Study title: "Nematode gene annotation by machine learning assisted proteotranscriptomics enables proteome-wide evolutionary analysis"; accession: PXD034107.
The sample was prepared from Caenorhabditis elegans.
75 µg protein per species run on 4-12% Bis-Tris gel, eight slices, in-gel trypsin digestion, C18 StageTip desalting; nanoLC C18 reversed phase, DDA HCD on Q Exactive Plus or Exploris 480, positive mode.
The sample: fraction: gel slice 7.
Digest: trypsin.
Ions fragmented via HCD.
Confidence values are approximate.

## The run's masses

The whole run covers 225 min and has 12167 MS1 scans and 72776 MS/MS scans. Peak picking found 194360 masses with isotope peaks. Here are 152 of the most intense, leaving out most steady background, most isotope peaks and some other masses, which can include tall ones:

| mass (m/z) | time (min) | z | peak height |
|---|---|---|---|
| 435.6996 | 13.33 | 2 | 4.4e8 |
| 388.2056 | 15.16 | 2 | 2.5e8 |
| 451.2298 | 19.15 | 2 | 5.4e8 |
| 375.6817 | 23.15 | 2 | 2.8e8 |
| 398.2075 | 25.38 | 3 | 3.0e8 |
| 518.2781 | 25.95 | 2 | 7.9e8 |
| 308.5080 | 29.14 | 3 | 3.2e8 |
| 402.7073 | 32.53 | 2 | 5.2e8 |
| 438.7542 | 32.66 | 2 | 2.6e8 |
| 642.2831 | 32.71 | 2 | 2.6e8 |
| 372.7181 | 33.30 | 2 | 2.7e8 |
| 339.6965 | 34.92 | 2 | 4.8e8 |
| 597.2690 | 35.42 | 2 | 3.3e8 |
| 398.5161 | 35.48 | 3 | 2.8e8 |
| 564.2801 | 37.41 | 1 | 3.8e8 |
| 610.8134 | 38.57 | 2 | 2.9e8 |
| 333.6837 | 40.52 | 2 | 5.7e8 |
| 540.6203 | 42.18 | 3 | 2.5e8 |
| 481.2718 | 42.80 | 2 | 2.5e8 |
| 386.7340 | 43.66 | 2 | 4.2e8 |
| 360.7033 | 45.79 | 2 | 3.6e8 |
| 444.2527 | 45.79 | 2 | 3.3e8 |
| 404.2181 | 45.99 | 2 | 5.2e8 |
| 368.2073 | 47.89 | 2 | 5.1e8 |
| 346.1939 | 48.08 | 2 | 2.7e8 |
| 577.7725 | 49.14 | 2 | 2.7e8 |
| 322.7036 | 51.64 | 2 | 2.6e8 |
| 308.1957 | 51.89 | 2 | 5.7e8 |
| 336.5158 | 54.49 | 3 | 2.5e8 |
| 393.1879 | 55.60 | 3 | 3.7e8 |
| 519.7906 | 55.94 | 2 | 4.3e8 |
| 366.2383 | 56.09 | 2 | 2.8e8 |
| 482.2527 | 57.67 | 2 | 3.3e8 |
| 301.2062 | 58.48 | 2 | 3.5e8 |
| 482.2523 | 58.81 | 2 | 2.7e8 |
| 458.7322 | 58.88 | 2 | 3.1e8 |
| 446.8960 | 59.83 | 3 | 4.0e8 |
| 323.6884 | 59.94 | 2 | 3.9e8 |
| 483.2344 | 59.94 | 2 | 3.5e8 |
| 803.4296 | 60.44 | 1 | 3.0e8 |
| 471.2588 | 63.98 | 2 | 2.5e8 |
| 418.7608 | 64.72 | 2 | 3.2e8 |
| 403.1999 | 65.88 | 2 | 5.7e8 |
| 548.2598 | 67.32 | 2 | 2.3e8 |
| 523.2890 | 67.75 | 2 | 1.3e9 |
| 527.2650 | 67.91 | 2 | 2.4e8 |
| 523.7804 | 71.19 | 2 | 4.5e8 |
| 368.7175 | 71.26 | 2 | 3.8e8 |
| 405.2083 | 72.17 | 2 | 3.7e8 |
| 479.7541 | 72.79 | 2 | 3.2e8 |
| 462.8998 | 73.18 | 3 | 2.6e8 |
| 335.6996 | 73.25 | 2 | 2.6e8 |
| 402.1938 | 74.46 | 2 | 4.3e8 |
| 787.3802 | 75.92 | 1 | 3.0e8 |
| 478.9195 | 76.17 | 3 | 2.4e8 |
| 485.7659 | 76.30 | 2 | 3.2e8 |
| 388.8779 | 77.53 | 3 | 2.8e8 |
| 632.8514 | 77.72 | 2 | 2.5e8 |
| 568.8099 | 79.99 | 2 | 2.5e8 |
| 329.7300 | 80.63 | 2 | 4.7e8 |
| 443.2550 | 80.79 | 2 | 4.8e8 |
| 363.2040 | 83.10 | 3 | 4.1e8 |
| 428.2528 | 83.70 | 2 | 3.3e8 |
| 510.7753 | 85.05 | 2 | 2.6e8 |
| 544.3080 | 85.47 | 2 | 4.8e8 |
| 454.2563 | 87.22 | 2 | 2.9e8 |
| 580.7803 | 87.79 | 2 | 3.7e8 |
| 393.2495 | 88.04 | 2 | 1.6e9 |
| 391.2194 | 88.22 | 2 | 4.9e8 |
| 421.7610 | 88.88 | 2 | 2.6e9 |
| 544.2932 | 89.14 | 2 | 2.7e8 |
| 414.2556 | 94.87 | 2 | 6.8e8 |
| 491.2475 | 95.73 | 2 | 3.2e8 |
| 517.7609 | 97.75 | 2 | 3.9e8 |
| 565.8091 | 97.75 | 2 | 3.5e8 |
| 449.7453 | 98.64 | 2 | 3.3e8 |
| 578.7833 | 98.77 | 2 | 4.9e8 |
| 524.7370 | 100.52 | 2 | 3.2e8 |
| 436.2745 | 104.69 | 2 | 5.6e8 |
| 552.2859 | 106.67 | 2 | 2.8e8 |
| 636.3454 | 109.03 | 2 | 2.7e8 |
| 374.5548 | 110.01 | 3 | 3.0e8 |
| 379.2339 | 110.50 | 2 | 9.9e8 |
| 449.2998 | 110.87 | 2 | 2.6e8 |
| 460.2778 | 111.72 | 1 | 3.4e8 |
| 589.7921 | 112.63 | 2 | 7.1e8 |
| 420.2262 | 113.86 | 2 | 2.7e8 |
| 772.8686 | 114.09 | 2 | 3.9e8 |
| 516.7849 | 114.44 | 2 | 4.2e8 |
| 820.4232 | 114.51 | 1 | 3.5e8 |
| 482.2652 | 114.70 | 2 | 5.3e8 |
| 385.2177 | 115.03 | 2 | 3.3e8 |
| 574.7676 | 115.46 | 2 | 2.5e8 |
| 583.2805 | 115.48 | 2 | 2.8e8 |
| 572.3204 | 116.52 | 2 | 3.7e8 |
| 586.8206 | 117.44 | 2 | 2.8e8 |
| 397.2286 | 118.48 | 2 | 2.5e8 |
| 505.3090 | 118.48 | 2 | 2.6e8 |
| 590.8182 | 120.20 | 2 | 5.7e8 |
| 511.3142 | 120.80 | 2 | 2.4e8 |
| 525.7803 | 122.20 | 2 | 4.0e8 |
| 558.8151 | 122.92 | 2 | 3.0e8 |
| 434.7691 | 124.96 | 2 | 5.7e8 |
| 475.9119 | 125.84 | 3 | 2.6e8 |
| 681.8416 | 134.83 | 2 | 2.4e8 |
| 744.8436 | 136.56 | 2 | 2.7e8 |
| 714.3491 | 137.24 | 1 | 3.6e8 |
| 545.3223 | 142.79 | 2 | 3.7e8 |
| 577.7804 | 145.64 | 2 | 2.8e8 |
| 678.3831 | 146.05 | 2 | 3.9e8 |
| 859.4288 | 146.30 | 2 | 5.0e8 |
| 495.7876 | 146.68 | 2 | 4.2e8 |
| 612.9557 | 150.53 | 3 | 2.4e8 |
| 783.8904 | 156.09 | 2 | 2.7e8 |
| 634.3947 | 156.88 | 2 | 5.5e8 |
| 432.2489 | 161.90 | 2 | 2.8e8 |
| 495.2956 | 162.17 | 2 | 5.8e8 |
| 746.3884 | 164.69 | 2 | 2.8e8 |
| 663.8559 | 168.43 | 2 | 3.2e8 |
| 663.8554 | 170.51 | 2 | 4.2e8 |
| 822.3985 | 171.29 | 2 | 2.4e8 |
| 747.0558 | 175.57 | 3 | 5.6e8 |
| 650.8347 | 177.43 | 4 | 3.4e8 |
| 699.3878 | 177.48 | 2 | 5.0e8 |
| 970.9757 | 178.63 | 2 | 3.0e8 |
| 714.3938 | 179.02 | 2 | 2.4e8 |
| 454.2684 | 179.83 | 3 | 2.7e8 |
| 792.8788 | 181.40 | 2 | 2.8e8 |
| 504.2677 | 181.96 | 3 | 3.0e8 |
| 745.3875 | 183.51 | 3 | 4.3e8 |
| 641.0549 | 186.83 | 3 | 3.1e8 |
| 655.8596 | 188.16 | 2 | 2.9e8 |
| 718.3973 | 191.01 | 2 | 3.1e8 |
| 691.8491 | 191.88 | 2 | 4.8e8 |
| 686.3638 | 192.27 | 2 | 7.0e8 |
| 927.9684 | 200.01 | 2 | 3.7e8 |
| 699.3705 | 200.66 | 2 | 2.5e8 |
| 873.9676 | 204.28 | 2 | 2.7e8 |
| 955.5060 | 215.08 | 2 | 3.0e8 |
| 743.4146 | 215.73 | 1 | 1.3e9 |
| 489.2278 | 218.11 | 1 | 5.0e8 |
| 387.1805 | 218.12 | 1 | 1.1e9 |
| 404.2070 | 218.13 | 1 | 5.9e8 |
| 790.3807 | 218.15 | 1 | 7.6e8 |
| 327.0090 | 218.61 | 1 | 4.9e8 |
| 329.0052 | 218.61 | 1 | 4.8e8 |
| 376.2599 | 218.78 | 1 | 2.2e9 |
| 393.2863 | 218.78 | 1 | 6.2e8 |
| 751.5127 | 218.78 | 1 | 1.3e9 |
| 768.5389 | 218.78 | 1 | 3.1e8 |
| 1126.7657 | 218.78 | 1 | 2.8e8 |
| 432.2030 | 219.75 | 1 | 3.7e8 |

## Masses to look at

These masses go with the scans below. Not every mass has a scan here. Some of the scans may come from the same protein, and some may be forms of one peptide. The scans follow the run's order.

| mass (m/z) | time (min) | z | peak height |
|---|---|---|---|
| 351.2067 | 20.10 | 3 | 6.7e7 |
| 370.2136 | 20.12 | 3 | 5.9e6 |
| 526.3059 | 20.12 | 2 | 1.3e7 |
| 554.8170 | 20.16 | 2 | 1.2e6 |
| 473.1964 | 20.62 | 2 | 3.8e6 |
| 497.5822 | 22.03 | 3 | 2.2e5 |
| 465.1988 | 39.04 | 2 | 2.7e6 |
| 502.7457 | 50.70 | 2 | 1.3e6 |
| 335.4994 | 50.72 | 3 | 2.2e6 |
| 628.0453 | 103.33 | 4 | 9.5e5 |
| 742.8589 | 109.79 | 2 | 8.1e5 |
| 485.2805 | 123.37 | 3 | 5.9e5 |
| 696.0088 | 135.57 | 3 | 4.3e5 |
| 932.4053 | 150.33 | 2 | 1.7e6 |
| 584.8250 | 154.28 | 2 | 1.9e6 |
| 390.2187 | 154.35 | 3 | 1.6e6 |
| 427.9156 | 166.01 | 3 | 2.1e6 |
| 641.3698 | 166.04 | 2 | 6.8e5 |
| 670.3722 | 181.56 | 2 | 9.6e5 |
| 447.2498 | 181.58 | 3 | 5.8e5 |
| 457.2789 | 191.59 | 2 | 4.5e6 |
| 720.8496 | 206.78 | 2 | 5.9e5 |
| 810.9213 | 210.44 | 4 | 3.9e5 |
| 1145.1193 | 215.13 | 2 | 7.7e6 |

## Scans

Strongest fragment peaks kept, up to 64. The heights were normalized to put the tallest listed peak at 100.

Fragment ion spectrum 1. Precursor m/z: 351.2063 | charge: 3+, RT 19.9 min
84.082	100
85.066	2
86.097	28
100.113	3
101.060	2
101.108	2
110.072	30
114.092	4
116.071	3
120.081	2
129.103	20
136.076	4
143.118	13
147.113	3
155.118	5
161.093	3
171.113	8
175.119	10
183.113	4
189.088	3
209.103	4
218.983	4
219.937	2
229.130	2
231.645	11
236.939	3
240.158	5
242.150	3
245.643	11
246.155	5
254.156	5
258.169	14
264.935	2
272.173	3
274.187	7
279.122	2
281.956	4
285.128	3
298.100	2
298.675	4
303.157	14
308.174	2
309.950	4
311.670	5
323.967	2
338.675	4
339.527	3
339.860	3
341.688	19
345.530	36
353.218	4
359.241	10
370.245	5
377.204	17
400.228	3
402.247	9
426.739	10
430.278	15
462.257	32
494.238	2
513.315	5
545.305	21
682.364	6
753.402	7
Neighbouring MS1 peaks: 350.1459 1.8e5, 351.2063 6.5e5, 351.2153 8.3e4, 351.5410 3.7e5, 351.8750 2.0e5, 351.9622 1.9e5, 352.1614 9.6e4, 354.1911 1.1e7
Possible peptides: {"KLQHDAIAR": "near certain"}
Source protein: Uncharacterized protein T27F2.1 (T27F2.1, Q22836, Caenorhabditis elegans)
Peaks accounted for:
y1: 175.12
y2: 246.16
y3: 359.24
y4: 430.28
y5: 545.31
y6: 682.36
y6 2+: 341.69
y8 2+: 462.26
b3: 370.25
b4 2+: 254.16
b5 2+: 311.67
y2-NH3: 229.13
b3-NH3: 353.22
b4-NH3 2+: 245.64
b5-NH3 2+: 303.16
b6-NH3 2+: 338.68
a1: 101.11
precursor-NH3 3+: 345.53
int(LQ): 242.15
int(LQHD): 494.24
imm(K-NH3): 84.08
imm(L/I): 86.10
imm(H): 110.07

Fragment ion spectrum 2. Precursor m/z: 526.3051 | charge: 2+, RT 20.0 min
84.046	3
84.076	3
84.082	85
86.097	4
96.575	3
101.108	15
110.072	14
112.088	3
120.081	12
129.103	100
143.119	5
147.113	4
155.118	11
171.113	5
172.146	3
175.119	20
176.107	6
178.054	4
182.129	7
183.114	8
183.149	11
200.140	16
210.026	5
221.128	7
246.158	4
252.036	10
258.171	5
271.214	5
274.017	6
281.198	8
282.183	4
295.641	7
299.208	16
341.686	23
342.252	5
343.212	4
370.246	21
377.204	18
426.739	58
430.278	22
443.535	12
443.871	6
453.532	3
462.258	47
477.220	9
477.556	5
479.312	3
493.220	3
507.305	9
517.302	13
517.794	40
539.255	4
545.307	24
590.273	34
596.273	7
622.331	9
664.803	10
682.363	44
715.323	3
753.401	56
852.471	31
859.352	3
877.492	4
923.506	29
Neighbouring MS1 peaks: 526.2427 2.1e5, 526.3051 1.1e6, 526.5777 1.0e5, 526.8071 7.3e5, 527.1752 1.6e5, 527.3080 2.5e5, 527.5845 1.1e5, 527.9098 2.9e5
Same neutral mass as scan 1, in a different charge state and at about the same time. Recurring here: scan 1's b3, y1, y2, y4, y5, y6, y6 2+ and y8 2+.
Possible peptides: {"KLQHDAIAR": "near certain"}
Source protein: Uncharacterized protein T27F2.1 (T27F2.1, Q22836, Caenorhabditis elegans)
Peaks accounted for:
y1: 175.12
y2: 246.16
y4: 430.28
y5: 545.31
y6: 682.36
y6 2+: 341.69
y8: 923.51
y8 2+: 462.26
b3: 370.25
b4: 507.31
b5: 622.33
b8: 877.49
a1: 101.11
a3: 342.25
a4: 479.31
precursor-H2O 2+: 517.30
precursor-NH3 2+: 517.79
imm(Q-NH3): 84.05
imm(K-NH3): 84.08
imm(L/I): 86.10
imm(H): 110.07
imm(R-NH3): 112.09

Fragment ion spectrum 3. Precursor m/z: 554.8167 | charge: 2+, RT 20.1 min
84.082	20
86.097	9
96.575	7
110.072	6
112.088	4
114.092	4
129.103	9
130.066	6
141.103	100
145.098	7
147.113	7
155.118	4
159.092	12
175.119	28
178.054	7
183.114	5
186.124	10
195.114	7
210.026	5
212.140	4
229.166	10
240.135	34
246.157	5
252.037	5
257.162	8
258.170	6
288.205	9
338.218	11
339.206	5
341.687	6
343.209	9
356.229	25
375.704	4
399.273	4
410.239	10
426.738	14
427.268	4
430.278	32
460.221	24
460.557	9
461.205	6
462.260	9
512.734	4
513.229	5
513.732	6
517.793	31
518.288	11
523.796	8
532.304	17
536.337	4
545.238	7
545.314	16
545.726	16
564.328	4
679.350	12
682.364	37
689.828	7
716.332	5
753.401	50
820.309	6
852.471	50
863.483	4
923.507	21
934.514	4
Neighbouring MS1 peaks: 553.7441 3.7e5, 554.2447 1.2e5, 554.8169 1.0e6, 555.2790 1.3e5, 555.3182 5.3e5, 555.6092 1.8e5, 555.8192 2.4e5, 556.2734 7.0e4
Compared with scan 1, the neutral mass is about 57.02 Da heavier. Shared peaks include scan 1's y1, y2, y4, y5, y6, y6 2+ and y8 2+. Moved by the same mass: scan 1's b3 to 427.27 (b4 here).
Possible peptides: {"GKLQHDAIAR": "near certain"}
Source protein: Uncharacterized protein T27F2.1 (T27F2.1, Q22836, Caenorhabditis elegans)
Peaks accounted for:
y1: 175.12
y2: 246.16
y4: 430.28
y5: 545.31
y6: 682.36
y6 2+: 341.69
y8: 923.51
y8 2+: 462.26
b2: 186.12
b4: 427.27
b5: 564.33
b6: 679.35
b7 2+: 375.70
b8: 863.48
b9: 934.51
y9-NH3 2+: 517.79
b4-NH3: 410.24
a4: 399.27
imm(K-NH3): 84.08
imm(L/I): 86.10
imm(H): 110.07
imm(R-NH3): 112.09

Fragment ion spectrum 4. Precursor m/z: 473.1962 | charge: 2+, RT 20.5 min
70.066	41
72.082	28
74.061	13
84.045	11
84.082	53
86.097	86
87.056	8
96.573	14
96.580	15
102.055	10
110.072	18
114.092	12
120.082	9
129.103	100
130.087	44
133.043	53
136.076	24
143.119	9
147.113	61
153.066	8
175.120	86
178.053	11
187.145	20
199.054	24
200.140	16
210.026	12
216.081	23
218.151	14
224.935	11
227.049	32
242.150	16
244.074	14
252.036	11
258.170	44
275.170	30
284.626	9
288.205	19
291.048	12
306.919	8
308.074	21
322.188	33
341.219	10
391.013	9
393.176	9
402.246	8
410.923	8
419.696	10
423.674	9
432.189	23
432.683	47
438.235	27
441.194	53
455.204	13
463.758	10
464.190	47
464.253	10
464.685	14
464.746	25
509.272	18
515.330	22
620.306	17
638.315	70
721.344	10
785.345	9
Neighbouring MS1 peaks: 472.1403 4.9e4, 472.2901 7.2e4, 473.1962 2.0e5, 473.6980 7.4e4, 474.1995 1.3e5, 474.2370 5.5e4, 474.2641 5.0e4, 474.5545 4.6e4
Possible peptides: {"C(cam)M(ox)EAYGAK": "near certain"}
Source protein: NADH dehydrogenase [ubiquinone] iron-sulfur protein 5 (nduf-5, Q9N3D9, Caenorhabditis elegans)
Peaks accounted for:
y1: 147.11
y2: 218.15
y3: 275.17
y4: 438.24
y5: 509.27
y6: 638.32
y7: 785.35
y7 2+: 393.18
b2: 308.07
y1-H2O: 129.10
y1-NH3: 130.09
y2-H2O: 200.14
y6-H2O: 620.31
b2-CH4SO: 244.07
a1: 133.04
precursor-CH4SO 2+: 441.19
precursor-H2O 2+: 464.19
precursor-NH3 2+: 464.69
imm(E-H2O): 84.05
imm(K-NH3): 84.08
imm(E): 102.06
imm(Y): 136.08

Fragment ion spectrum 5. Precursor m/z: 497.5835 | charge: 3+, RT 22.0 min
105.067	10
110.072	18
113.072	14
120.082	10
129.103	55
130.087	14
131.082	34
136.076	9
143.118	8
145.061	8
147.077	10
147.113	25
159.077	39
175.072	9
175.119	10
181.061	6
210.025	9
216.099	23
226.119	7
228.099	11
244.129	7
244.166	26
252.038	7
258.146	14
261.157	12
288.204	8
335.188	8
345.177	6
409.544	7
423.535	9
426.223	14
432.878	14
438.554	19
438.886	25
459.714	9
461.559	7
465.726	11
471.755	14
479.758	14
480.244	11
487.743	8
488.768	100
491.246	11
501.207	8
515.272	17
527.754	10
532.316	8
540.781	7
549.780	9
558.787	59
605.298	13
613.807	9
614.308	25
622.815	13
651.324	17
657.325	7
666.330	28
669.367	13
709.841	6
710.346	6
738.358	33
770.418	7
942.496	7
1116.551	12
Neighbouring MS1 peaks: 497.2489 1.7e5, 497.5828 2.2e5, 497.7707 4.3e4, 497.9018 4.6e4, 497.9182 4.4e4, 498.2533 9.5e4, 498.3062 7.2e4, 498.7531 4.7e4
Possible peptides: {"ASSGEYISSKSVM(ox)K at M+1": "very likely"}
Source protein: Proteasome subunit pbs-5 (pbs-5, Q9XUV0, Caenorhabditis elegans)
Peaks accounted for:
y1: 147.11
y11 2+: 622.82
y12 2+: 666.33
y13 2+: 709.84
b2: 159.08
y1-H2O: 129.10
y1-NH3: 130.09
y11-H2O 2+: 613.81
y12-H2O 2+: 657.33
b3-H2O: 228.10
a2: 131.08
precursor-H2O 3+: 491.25
imm(Y): 136.08
y11-H2O 2+ isotope: 614.31
y13 2+ isotope: 710.35

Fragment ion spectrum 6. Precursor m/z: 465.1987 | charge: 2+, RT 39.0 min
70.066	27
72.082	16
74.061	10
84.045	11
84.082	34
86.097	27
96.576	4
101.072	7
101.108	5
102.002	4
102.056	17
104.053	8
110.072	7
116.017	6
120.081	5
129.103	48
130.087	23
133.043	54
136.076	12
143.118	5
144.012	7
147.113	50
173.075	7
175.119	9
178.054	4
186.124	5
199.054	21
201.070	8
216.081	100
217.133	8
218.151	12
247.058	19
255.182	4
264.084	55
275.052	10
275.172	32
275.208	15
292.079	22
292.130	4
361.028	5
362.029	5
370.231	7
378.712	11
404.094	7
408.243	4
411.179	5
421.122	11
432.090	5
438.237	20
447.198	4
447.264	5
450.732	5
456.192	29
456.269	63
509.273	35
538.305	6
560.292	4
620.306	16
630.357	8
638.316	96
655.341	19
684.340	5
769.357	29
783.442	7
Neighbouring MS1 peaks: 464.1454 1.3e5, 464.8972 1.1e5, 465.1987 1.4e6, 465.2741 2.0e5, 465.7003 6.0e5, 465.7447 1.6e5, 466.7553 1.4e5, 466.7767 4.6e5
Against scan 4, the neutral mass is about 16.00 Da lighter. Recurring here: that scan's y1, y2, y3, y4, y5 and y6. Shifted by that mass: that scan's b2 to 292.08, y7 to 769.36.
Possible peptides: {"C(cam)MEAYGAK": "near certain"}
Source protein: NADH dehydrogenase [ubiquinone] iron-sulfur protein 5 (nduf-5, Q9N3D9, Caenorhabditis elegans)
Peaks accounted for:
y1: 147.11
y2: 218.15
y3: 275.17
y4: 438.24
y5: 509.27
y6: 638.32
y7: 769.36
b2: 292.08
b3: 421.12
y1-H2O: 129.10
y1-NH3: 130.09
y6-H2O: 620.31
a1: 133.04
a2: 264.08
precursor-H2O 2+: 456.19
int(AYG): 292.13
imm(E-H2O): 84.05
imm(K-NH3): 84.08
imm(K): 101.11
imm(E): 102.06
imm(M): 104.05
imm(Y): 136.08

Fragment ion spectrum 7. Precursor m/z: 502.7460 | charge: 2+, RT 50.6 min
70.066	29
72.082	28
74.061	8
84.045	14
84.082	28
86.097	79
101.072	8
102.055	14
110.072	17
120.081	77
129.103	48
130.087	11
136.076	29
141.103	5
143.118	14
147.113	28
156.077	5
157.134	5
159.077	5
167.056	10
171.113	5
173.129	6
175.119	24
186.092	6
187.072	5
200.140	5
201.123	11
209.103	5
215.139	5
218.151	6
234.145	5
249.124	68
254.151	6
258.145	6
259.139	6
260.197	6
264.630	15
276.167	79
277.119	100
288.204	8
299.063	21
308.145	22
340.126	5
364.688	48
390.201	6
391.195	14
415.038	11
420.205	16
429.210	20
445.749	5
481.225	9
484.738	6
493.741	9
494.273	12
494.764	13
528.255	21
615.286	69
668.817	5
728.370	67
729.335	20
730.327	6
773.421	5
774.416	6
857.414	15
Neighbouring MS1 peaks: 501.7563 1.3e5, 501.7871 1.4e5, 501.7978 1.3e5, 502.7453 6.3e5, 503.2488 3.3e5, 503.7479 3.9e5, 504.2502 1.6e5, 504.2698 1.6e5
Possible peptides: {"FEISHDTR": "near certain"}
Source protein: NADH-cytochrome b5 reductase (hpo-19, O16521, Caenorhabditis elegans)
Peaks accounted for:
y1: 175.12
y2: 276.17
y3: 391.20
y4: 528.26
y4 2+: 264.63
y5: 615.29
y5 2+: 308.15
y6: 728.37
y6 2+: 364.69
y7: 857.41
y7 2+: 429.21
b2: 277.12
b3: 390.20
y2-NH3: 259.14
y7-H2O 2+: 420.21
a2: 249.12
precursor-H2O 2+: 493.74
int(IS-CO): 173.13
int(IS): 201.12
int(SHD): 340.13
imm(T): 74.06
imm(E-H2O): 84.05
imm(L/I): 86.10
imm(E): 102.06
imm(H): 110.07
imm(F): 120.08

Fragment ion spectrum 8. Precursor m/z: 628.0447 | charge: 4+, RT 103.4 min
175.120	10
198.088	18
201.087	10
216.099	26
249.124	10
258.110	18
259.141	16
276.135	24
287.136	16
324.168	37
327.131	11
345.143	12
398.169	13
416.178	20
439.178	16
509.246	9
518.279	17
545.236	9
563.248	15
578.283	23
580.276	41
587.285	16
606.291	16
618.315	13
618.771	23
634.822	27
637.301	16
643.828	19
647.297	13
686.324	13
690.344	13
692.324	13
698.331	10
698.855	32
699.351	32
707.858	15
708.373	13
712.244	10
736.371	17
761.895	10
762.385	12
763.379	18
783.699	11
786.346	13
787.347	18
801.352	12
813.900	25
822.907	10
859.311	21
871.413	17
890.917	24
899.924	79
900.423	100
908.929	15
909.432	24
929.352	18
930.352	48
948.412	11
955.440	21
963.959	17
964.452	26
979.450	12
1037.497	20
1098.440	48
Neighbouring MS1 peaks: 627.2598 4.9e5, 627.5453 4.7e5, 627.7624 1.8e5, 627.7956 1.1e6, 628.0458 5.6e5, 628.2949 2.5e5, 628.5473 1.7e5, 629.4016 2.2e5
Possible peptides: unidentified

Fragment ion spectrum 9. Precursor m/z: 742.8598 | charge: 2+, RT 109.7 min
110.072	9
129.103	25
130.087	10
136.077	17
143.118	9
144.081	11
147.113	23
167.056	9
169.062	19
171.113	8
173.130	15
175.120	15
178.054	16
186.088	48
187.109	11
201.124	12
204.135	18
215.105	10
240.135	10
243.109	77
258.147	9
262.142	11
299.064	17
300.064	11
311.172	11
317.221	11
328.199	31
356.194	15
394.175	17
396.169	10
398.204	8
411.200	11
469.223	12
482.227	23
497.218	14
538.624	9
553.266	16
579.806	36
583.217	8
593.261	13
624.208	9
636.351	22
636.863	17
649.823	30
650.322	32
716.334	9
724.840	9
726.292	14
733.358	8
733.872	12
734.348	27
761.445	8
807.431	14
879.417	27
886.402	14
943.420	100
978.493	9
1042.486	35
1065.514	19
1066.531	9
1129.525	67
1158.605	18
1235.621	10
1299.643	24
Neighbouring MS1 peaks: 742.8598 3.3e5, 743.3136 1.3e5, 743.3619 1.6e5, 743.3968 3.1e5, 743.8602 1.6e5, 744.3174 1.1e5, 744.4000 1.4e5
Possible peptides: {"GQGLSVGSM(ox)VAGYDK": "near certain"}
Source protein: Proteasome subunit pbs-5 (pbs-5, Q9XUV0, Caenorhabditis elegans)
Peaks accounted for:
y1: 147.11
y2: 262.14
y4: 482.23
y5: 553.27
y8: 886.40
y9: 943.42
y10: 1042.49
y11: 1129.53
y13: 1299.64
y13 2+: 650.32
b2: 186.09
b3: 243.11
b4: 356.19
y1-H2O: 129.10
y1-NH3: 130.09
y10-CH4SO: 978.49
b2-NH3: 169.06
a4: 328.20
precursor-NH3 2+: 734.35
int(GL-CO): 143.12
int(GL): 171.11
int(LS-CO): 173.13
int(SV): 187.11
int(LS): 201.12
int(GLS-H2O): 240.14
int(GLS): 258.15
imm(Y): 136.08

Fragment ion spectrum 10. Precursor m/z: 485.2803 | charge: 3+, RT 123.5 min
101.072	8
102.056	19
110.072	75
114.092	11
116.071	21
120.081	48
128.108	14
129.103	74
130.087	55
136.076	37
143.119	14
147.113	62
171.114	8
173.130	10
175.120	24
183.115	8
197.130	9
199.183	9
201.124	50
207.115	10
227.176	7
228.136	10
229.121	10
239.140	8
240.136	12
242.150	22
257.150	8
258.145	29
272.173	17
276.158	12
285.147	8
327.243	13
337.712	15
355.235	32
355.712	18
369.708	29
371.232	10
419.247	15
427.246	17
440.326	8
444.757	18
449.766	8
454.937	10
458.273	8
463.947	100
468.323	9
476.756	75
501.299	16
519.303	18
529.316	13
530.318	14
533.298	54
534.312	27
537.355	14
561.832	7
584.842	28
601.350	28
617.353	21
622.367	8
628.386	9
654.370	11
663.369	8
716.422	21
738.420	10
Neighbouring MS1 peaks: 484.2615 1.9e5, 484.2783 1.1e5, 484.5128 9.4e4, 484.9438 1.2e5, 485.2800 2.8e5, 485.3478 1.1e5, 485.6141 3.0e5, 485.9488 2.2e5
Possible peptides: {"RM(ox)LLAHVDLIEK": "near certain"}
Source protein: DNA-directed RNA polymerases I, II, and III subunit RPABC5 (rpb-10, Q9GR61, Caenorhabditis elegans)
Peaks accounted for:
y1: 147.11
y2: 276.16
y5: 617.35
y6: 716.42
y7 2+: 427.25
y9 2+: 519.30
b4: 530.32
b5: 601.35
b6: 738.42
b6 2+: 369.71
b7 2+: 419.25
b8 2+: 476.76
b9 2+: 533.30
b11 2+: 654.37
y1-H2O: 129.10
y1-NH3: 130.09
y2-H2O: 258.15
y3-H2O: 371.23
b4-NH3 2+: 257.15
b5-CH4SO: 537.36
precursor-CH4SO 3+: 463.95
int(LL-CO): 199.18
int(DL-CO): 201.12
int(LL): 227.18
int(DL): 229.12
imm(E): 102.06
imm(H): 110.07

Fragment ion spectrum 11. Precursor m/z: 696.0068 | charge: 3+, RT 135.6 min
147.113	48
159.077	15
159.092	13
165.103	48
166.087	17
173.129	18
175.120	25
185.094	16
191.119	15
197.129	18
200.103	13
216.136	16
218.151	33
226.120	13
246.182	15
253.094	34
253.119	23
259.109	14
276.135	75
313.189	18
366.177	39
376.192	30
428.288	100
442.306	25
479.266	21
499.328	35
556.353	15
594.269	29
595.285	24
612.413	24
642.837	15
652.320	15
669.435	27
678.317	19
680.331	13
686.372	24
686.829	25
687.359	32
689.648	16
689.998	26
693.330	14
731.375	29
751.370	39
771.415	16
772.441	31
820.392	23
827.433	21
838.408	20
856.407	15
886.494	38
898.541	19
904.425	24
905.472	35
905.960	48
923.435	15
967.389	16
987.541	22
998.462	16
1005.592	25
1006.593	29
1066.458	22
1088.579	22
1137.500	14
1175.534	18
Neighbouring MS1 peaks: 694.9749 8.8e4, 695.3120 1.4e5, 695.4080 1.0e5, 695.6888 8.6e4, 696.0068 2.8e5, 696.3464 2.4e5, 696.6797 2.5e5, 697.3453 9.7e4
Possible peptides: {"DHIISNASC(cam)TTNC(cam)LAPLAK": "near certain"}
Source protein: Glyceraldehyde-3-phosphate dehydrogenase 2 (gpd-2, P17329, Caenorhabditis elegans) (or a close relative)
Peaks accounted for:
y1: 147.11
y2: 218.15
y4: 428.29
y5: 499.33
y6: 612.41
y7: 772.44
y8: 886.49
y9: 987.54
y10: 1088.58
b2: 253.09
b3: 366.18
b4: 479.27
b6: 680.33
b7: 751.37
b7 2+: 376.19
b8: 838.41
b8-H2O: 820.39
precursor-H2O 3+: 690.00

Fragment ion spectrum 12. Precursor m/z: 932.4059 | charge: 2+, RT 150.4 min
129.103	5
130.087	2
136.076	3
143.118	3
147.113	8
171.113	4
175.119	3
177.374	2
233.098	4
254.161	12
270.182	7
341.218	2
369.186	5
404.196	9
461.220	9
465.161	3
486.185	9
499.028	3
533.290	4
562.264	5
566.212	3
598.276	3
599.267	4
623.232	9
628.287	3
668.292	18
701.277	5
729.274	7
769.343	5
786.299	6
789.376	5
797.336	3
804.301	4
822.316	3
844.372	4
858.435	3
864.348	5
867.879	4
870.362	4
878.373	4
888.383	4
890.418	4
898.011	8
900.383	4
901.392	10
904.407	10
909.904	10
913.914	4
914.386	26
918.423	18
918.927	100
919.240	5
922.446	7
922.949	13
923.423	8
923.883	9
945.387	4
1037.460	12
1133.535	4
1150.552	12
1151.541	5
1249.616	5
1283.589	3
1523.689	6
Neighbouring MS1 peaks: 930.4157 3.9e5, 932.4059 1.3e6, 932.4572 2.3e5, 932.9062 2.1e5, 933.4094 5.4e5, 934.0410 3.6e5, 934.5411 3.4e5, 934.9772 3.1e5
Possible peptides: no peptide assigned

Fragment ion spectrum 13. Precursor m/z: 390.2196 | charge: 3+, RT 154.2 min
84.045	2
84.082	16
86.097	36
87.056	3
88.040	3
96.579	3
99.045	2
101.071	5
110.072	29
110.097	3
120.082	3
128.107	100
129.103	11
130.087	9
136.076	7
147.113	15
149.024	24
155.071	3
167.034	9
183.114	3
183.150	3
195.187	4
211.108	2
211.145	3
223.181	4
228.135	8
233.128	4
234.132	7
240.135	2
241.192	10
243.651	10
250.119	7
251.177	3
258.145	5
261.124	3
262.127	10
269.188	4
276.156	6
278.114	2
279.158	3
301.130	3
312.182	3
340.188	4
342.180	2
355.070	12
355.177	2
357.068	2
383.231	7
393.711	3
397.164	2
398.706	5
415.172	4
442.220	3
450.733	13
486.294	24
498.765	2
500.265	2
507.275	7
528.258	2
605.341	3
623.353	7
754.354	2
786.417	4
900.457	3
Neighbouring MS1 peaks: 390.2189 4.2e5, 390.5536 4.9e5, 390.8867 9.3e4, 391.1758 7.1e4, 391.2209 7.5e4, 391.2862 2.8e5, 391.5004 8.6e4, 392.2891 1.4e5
Possible peptides: {"(ac)-LLNYHPLEK": "very likely"}
Source protein: DNA-directed RNA polymerases I, II, and III subunit RPABC5 (rpb-10, Q9GR61, Caenorhabditis elegans)
Peaks accounted for:
y1: 147.11
y2: 276.16
y4: 486.29
y4 2+: 243.65
y5: 623.35
y5 2+: 312.18
y6: 786.42
y6 2+: 393.71
y7: 900.46
y7 2+: 450.73
y8 2+: 507.28
b2: 269.19
b3: 383.23
b5 2+: 342.18
y1-H2O: 129.10
y1-NH3: 130.09
y2-H2O: 258.15
y5-H2O: 605.34
y7-NH3 2+: 442.22
y8-NH3 2+: 498.77
b2-H2O: 251.18
a1: 128.11
a2: 241.19
int(PL-CO): 183.15
int(PL): 211.15
int(LN): 228.14
int(NY-CO): 250.12
int(NY): 278.11
int(YH): 301.13
int(PLE): 340.19
int(NYH): 415.17
int(LNYH): 528.26
imm(E-H2O): 84.05
imm(K-NH3): 84.08
imm(L/I): 86.10
imm(N): 87.06
imm(H): 110.07
imm(Y): 136.08

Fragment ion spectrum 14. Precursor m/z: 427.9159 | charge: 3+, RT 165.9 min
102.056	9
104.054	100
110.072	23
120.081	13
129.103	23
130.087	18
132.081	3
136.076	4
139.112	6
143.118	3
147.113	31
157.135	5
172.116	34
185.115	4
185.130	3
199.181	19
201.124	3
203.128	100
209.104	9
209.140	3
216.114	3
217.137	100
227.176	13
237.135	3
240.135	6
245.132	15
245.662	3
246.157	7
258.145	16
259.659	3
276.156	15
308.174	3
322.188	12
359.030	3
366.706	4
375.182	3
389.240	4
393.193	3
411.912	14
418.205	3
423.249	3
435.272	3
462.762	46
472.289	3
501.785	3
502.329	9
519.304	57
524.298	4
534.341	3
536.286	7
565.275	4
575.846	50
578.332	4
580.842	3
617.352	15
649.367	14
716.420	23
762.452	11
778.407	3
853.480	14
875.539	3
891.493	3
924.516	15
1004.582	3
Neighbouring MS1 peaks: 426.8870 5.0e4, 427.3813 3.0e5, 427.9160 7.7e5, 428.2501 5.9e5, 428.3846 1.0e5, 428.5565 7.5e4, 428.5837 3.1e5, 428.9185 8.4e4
Relative to scan 10, the neutral mass is about 172.09 Da lighter. Shared peaks include that scan's y1, y2, y5, y6 and y9 2+.
Possible peptides: {"MLLAHVDLIEK": "near certain"}
Source protein: DNA-directed RNA polymerases I, II, and III subunit RPABC5 (rpb-10, Q9GR61, Caenorhabditis elegans)
Peaks accounted for:
y1: 147.11
y2: 276.16
y3: 389.24
y4: 502.33
y5: 617.35
y6: 716.42
y7: 853.48
y8: 924.52
y8 2+: 462.76
y9 2+: 519.30
y10 2+: 575.85
b2: 245.13
y1-H2O: 129.10
y1-NH3: 130.09
y2-H2O: 258.15
a2: 217.14
int(LA-CO): 157.14
int(LA): 185.13
int(LL-CO): 199.18
int(AH): 209.10
int(HV-CO): 209.14
int(LL): 227.18
int(HV): 237.14
int(AHV): 308.17
int(LAH): 322.19
int(LLAH): 435.27
imm(E): 102.06
imm(M): 104.05
imm(H): 110.07

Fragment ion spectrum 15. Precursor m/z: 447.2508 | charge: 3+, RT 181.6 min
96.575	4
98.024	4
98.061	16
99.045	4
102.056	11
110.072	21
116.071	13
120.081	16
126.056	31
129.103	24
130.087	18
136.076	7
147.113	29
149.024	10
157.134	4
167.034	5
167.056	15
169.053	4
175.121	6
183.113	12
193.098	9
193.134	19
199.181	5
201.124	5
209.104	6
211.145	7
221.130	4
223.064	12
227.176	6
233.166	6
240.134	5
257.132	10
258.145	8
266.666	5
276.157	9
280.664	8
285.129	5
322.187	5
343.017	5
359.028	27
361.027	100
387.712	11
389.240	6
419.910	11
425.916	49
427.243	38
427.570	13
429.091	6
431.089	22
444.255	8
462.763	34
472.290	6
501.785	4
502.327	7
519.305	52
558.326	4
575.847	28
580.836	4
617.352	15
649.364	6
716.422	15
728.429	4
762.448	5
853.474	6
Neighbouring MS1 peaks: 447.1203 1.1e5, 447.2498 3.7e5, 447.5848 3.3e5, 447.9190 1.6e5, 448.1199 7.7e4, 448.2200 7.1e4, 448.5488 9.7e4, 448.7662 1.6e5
Against scan 14, the neutral mass is about 58.00 Da heavier. Shared peaks include scan 14's y3, y4, y5, y6, y7, y8 2+, y9 2+ and y10 2+.
Possible peptides: {"(ac)-M(ox)LLAHVDLIEK": "very likely"}
Source protein: DNA-directed RNA polymerases I, II, and III subunit RPABC5 (rpb-10, Q9GR61, Caenorhabditis elegans)
Peaks accounted for:
y1: 147.11
y2: 276.16
y3: 389.24
y4: 502.33
y5: 617.35
y6: 716.42
y7: 853.47
y7 2+: 427.24
y8 2+: 462.76
y9 2+: 519.31
y10 2+: 575.85
y1-H2O: 129.10
y1-NH3: 130.09
y2-H2O: 258.15
b2-H2O: 285.13
precursor-CH4SO 3+: 425.92
int(LAH): 322.19
imm(E): 102.06
imm(H): 110.07

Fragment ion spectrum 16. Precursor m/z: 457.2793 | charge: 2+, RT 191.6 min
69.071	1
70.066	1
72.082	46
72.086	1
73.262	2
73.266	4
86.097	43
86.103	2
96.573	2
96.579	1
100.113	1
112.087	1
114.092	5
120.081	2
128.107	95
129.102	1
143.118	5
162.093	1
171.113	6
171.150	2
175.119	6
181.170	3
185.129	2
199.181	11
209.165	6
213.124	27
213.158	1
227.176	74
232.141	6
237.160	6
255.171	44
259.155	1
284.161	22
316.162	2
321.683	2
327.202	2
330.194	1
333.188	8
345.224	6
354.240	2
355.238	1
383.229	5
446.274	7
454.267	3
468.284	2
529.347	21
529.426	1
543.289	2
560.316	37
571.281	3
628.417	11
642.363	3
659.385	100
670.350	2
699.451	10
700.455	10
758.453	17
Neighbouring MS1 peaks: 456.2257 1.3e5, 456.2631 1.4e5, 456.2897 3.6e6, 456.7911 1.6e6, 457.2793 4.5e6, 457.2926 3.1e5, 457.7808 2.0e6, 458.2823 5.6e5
Possible peptides: {"(ac)-IVVNLTGR": "very likely"}
Source protein: Ribosomal Protein, Small subunit (rps-15a, O17218, Caenorhabditis elegans)
Peaks accounted for:
y1: 175.12
y2: 232.14
y3: 333.19
y4: 446.27
y5: 560.32
y6: 659.39
y6 2+: 330.19
y7: 758.45
b2: 255.17
b3: 354.24
b4: 468.28
y3-NH3: 316.16
y5-NH3: 543.29
y6-NH3: 642.36
y6-NH3 2+: 321.68
b2-H2O: 237.16
a1: 128.11
a2: 227.18
int(VNL): 327.20
imm(V): 72.08
imm(L/I): 86.10
imm(R-NH3): 112.09

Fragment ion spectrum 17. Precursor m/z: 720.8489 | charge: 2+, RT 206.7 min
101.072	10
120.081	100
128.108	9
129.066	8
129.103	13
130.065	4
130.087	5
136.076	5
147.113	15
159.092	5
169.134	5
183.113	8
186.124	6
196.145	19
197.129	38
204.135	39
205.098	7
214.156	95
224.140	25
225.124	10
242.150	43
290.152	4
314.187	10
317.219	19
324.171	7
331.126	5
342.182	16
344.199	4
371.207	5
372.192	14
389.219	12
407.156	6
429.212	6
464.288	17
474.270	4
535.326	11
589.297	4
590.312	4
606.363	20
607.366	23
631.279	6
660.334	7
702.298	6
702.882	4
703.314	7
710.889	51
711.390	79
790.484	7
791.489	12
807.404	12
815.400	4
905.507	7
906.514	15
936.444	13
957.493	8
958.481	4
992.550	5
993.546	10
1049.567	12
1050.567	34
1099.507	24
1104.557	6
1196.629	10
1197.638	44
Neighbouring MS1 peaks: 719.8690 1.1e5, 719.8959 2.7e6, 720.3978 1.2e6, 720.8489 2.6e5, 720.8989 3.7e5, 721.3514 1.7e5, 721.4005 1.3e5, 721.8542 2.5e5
Possible peptides: {"(ac)-LWYEFADELGR": "likely"}
Source protein: Proteasome subunit pbs-5 (pbs-5, Q9XUV0, Caenorhabditis elegans), if the peptide is right
Peaks accounted for:
y4: 474.27
y5: 589.30
y6: 660.33
y7: 807.40
y8: 936.44
y9: 1099.51
b2: 342.18
b2-H2O: 324.17
a1: 128.11
a2: 314.19
imm(F): 120.08
imm(Y): 136.08
imm(W): 159.09

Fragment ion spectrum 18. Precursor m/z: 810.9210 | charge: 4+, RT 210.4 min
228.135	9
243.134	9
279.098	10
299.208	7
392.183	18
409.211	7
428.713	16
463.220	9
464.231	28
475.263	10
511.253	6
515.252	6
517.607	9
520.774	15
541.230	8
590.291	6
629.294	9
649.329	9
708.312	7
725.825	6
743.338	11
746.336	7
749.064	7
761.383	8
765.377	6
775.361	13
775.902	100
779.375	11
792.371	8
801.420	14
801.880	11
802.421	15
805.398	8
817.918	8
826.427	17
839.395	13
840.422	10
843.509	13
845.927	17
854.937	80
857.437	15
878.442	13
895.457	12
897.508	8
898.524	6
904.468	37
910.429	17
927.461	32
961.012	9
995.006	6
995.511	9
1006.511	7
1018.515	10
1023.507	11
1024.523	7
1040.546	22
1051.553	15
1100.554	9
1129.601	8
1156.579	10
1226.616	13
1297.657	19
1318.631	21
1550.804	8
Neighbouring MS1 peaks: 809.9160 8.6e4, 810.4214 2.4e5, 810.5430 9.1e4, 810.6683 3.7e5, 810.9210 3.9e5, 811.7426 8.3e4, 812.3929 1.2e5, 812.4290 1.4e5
Possible peptides: {"DIYPISLFLEDIEIDAIESIATELMEKK at M+2": "long shot"}
Source protein: RNA polymerase I associated factor, A49-like protein (rpoa-49, Q95X83, Caenorhabditis elegans), if the peptide is right
Peaks accounted for:
y8 2+: 475.26
y18 2+: 1024.52
b3: 392.18
b7: 802.42

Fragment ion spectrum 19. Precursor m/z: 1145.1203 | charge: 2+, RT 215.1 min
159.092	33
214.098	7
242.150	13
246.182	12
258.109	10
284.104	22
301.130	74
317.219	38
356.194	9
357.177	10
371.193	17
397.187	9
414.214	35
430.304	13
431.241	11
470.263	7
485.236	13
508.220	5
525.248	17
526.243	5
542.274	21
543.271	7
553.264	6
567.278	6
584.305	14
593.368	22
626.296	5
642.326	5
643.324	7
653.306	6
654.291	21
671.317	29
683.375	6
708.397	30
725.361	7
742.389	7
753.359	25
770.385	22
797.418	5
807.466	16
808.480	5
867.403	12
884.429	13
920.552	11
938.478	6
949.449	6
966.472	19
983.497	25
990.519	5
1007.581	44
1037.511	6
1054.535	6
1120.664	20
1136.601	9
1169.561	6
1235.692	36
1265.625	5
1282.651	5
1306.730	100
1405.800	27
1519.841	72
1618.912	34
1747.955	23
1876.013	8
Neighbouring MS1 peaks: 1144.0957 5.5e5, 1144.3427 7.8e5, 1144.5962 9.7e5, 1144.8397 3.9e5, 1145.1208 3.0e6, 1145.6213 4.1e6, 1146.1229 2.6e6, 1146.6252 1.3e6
Possible peptides: {"GQNLEQVNWAVSGLAKAIYAR at M+1": "toss-up", "VPKEQGYAAFWRGNLANVLR": "long shot"}
Another sequence also explains some of the peaks.
Source protein: Myosin-3 (myo-3, P12844, Caenorhabditis elegans), if the peptide is right
Peaks accounted for under the best match:
y13: 1405.80
y14: 1519.84
y15: 1618.91
y17: 1876.01
imm(W): 159.09

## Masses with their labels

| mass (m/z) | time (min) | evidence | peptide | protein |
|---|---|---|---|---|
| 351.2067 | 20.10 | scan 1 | KLQHDAIAR | T27F2.1 |
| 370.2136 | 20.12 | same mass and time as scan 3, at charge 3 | GKLQHDAIAR | T27F2.1 |
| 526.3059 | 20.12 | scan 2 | KLQHDAIAR | T27F2.1 |
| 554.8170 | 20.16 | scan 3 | GKLQHDAIAR | T27F2.1 |
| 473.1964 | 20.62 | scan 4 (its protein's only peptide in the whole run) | C(cam)M(ox)EAYGAK | nduf-5 (rests on one peptide) |
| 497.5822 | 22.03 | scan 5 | ASSGEYISSKSVM(ox)K at M+1 | pbs-5 |
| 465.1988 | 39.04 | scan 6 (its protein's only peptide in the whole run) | C(cam)MEAYGAK | nduf-5 (rests on one peptide) |
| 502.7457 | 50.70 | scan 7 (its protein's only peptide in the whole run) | FEISHDTR | hpo-19 (rests on one peptide) |
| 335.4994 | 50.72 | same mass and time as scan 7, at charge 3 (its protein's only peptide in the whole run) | FEISHDTR | hpo-19 (rests on one peptide) |
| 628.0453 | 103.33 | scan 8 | unknown | - |
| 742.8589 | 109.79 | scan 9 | GQGLSVGSM(ox)VAGYDK | pbs-5 |
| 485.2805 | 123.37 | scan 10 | RM(ox)LLAHVDLIEK | rpb-10 |
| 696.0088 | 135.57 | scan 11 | DHIISNASC(cam)TTNC(cam)LAPLAK | gpd-2 (or a close relative) |
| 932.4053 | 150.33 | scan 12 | unknown | - |
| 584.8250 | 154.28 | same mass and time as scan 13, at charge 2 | (ac)-LLNYHPLEK | rpb-10 |
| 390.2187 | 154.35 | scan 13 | (ac)-LLNYHPLEK | rpb-10 |
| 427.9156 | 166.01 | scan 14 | MLLAHVDLIEK | rpb-10 |
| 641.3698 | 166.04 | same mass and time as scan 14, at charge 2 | MLLAHVDLIEK | rpb-10 |
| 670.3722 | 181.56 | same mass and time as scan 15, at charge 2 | (ac)-M(ox)LLAHVDLIEK | rpb-10 |
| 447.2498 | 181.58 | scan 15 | (ac)-M(ox)LLAHVDLIEK | rpb-10 |
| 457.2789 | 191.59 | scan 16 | (ac)-IVVNLTGR | rps-15a |
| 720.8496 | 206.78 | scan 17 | (ac)-LWYEFADELGR (uncertain) | pbs-5, if the peptide is right |
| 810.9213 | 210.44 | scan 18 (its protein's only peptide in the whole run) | DIYPISLFLEDIEIDAIESIATELMEKK at M+2 (only a guess) | rpoa-49, if the peptide is right (rests on one peptide) |
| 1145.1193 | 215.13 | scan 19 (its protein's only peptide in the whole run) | GQNLEQVNWAVSGLAKAIYAR at M+1 (uncertain) | myo-3, if the peptide is right (rests on one peptide) |

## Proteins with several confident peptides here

- Scans 1, 2 and 3: 2 peptides of Uncharacterized protein T27F2.1 (T27F2.1, Q22836, Caenorhabditis elegans). These scans cover residues 100-109 of its 535 residues.
- Scans 5 and 9: 2 peptides of Proteasome subunit pbs-5 (pbs-5, Q9XUV0, Caenorhabditis elegans). These scans cover residues 91-104 and 163-177 of its 284 residues. Scan 17 may belong here too.
- Scans 10, 13, 14 and 15: 3 peptides of DNA-directed RNA polymerases I, II, and III subunit RPABC5 (rpb-10, Q9GR61, Caenorhabditis elegans). These scans cover residues 47-67 of its 67 residues.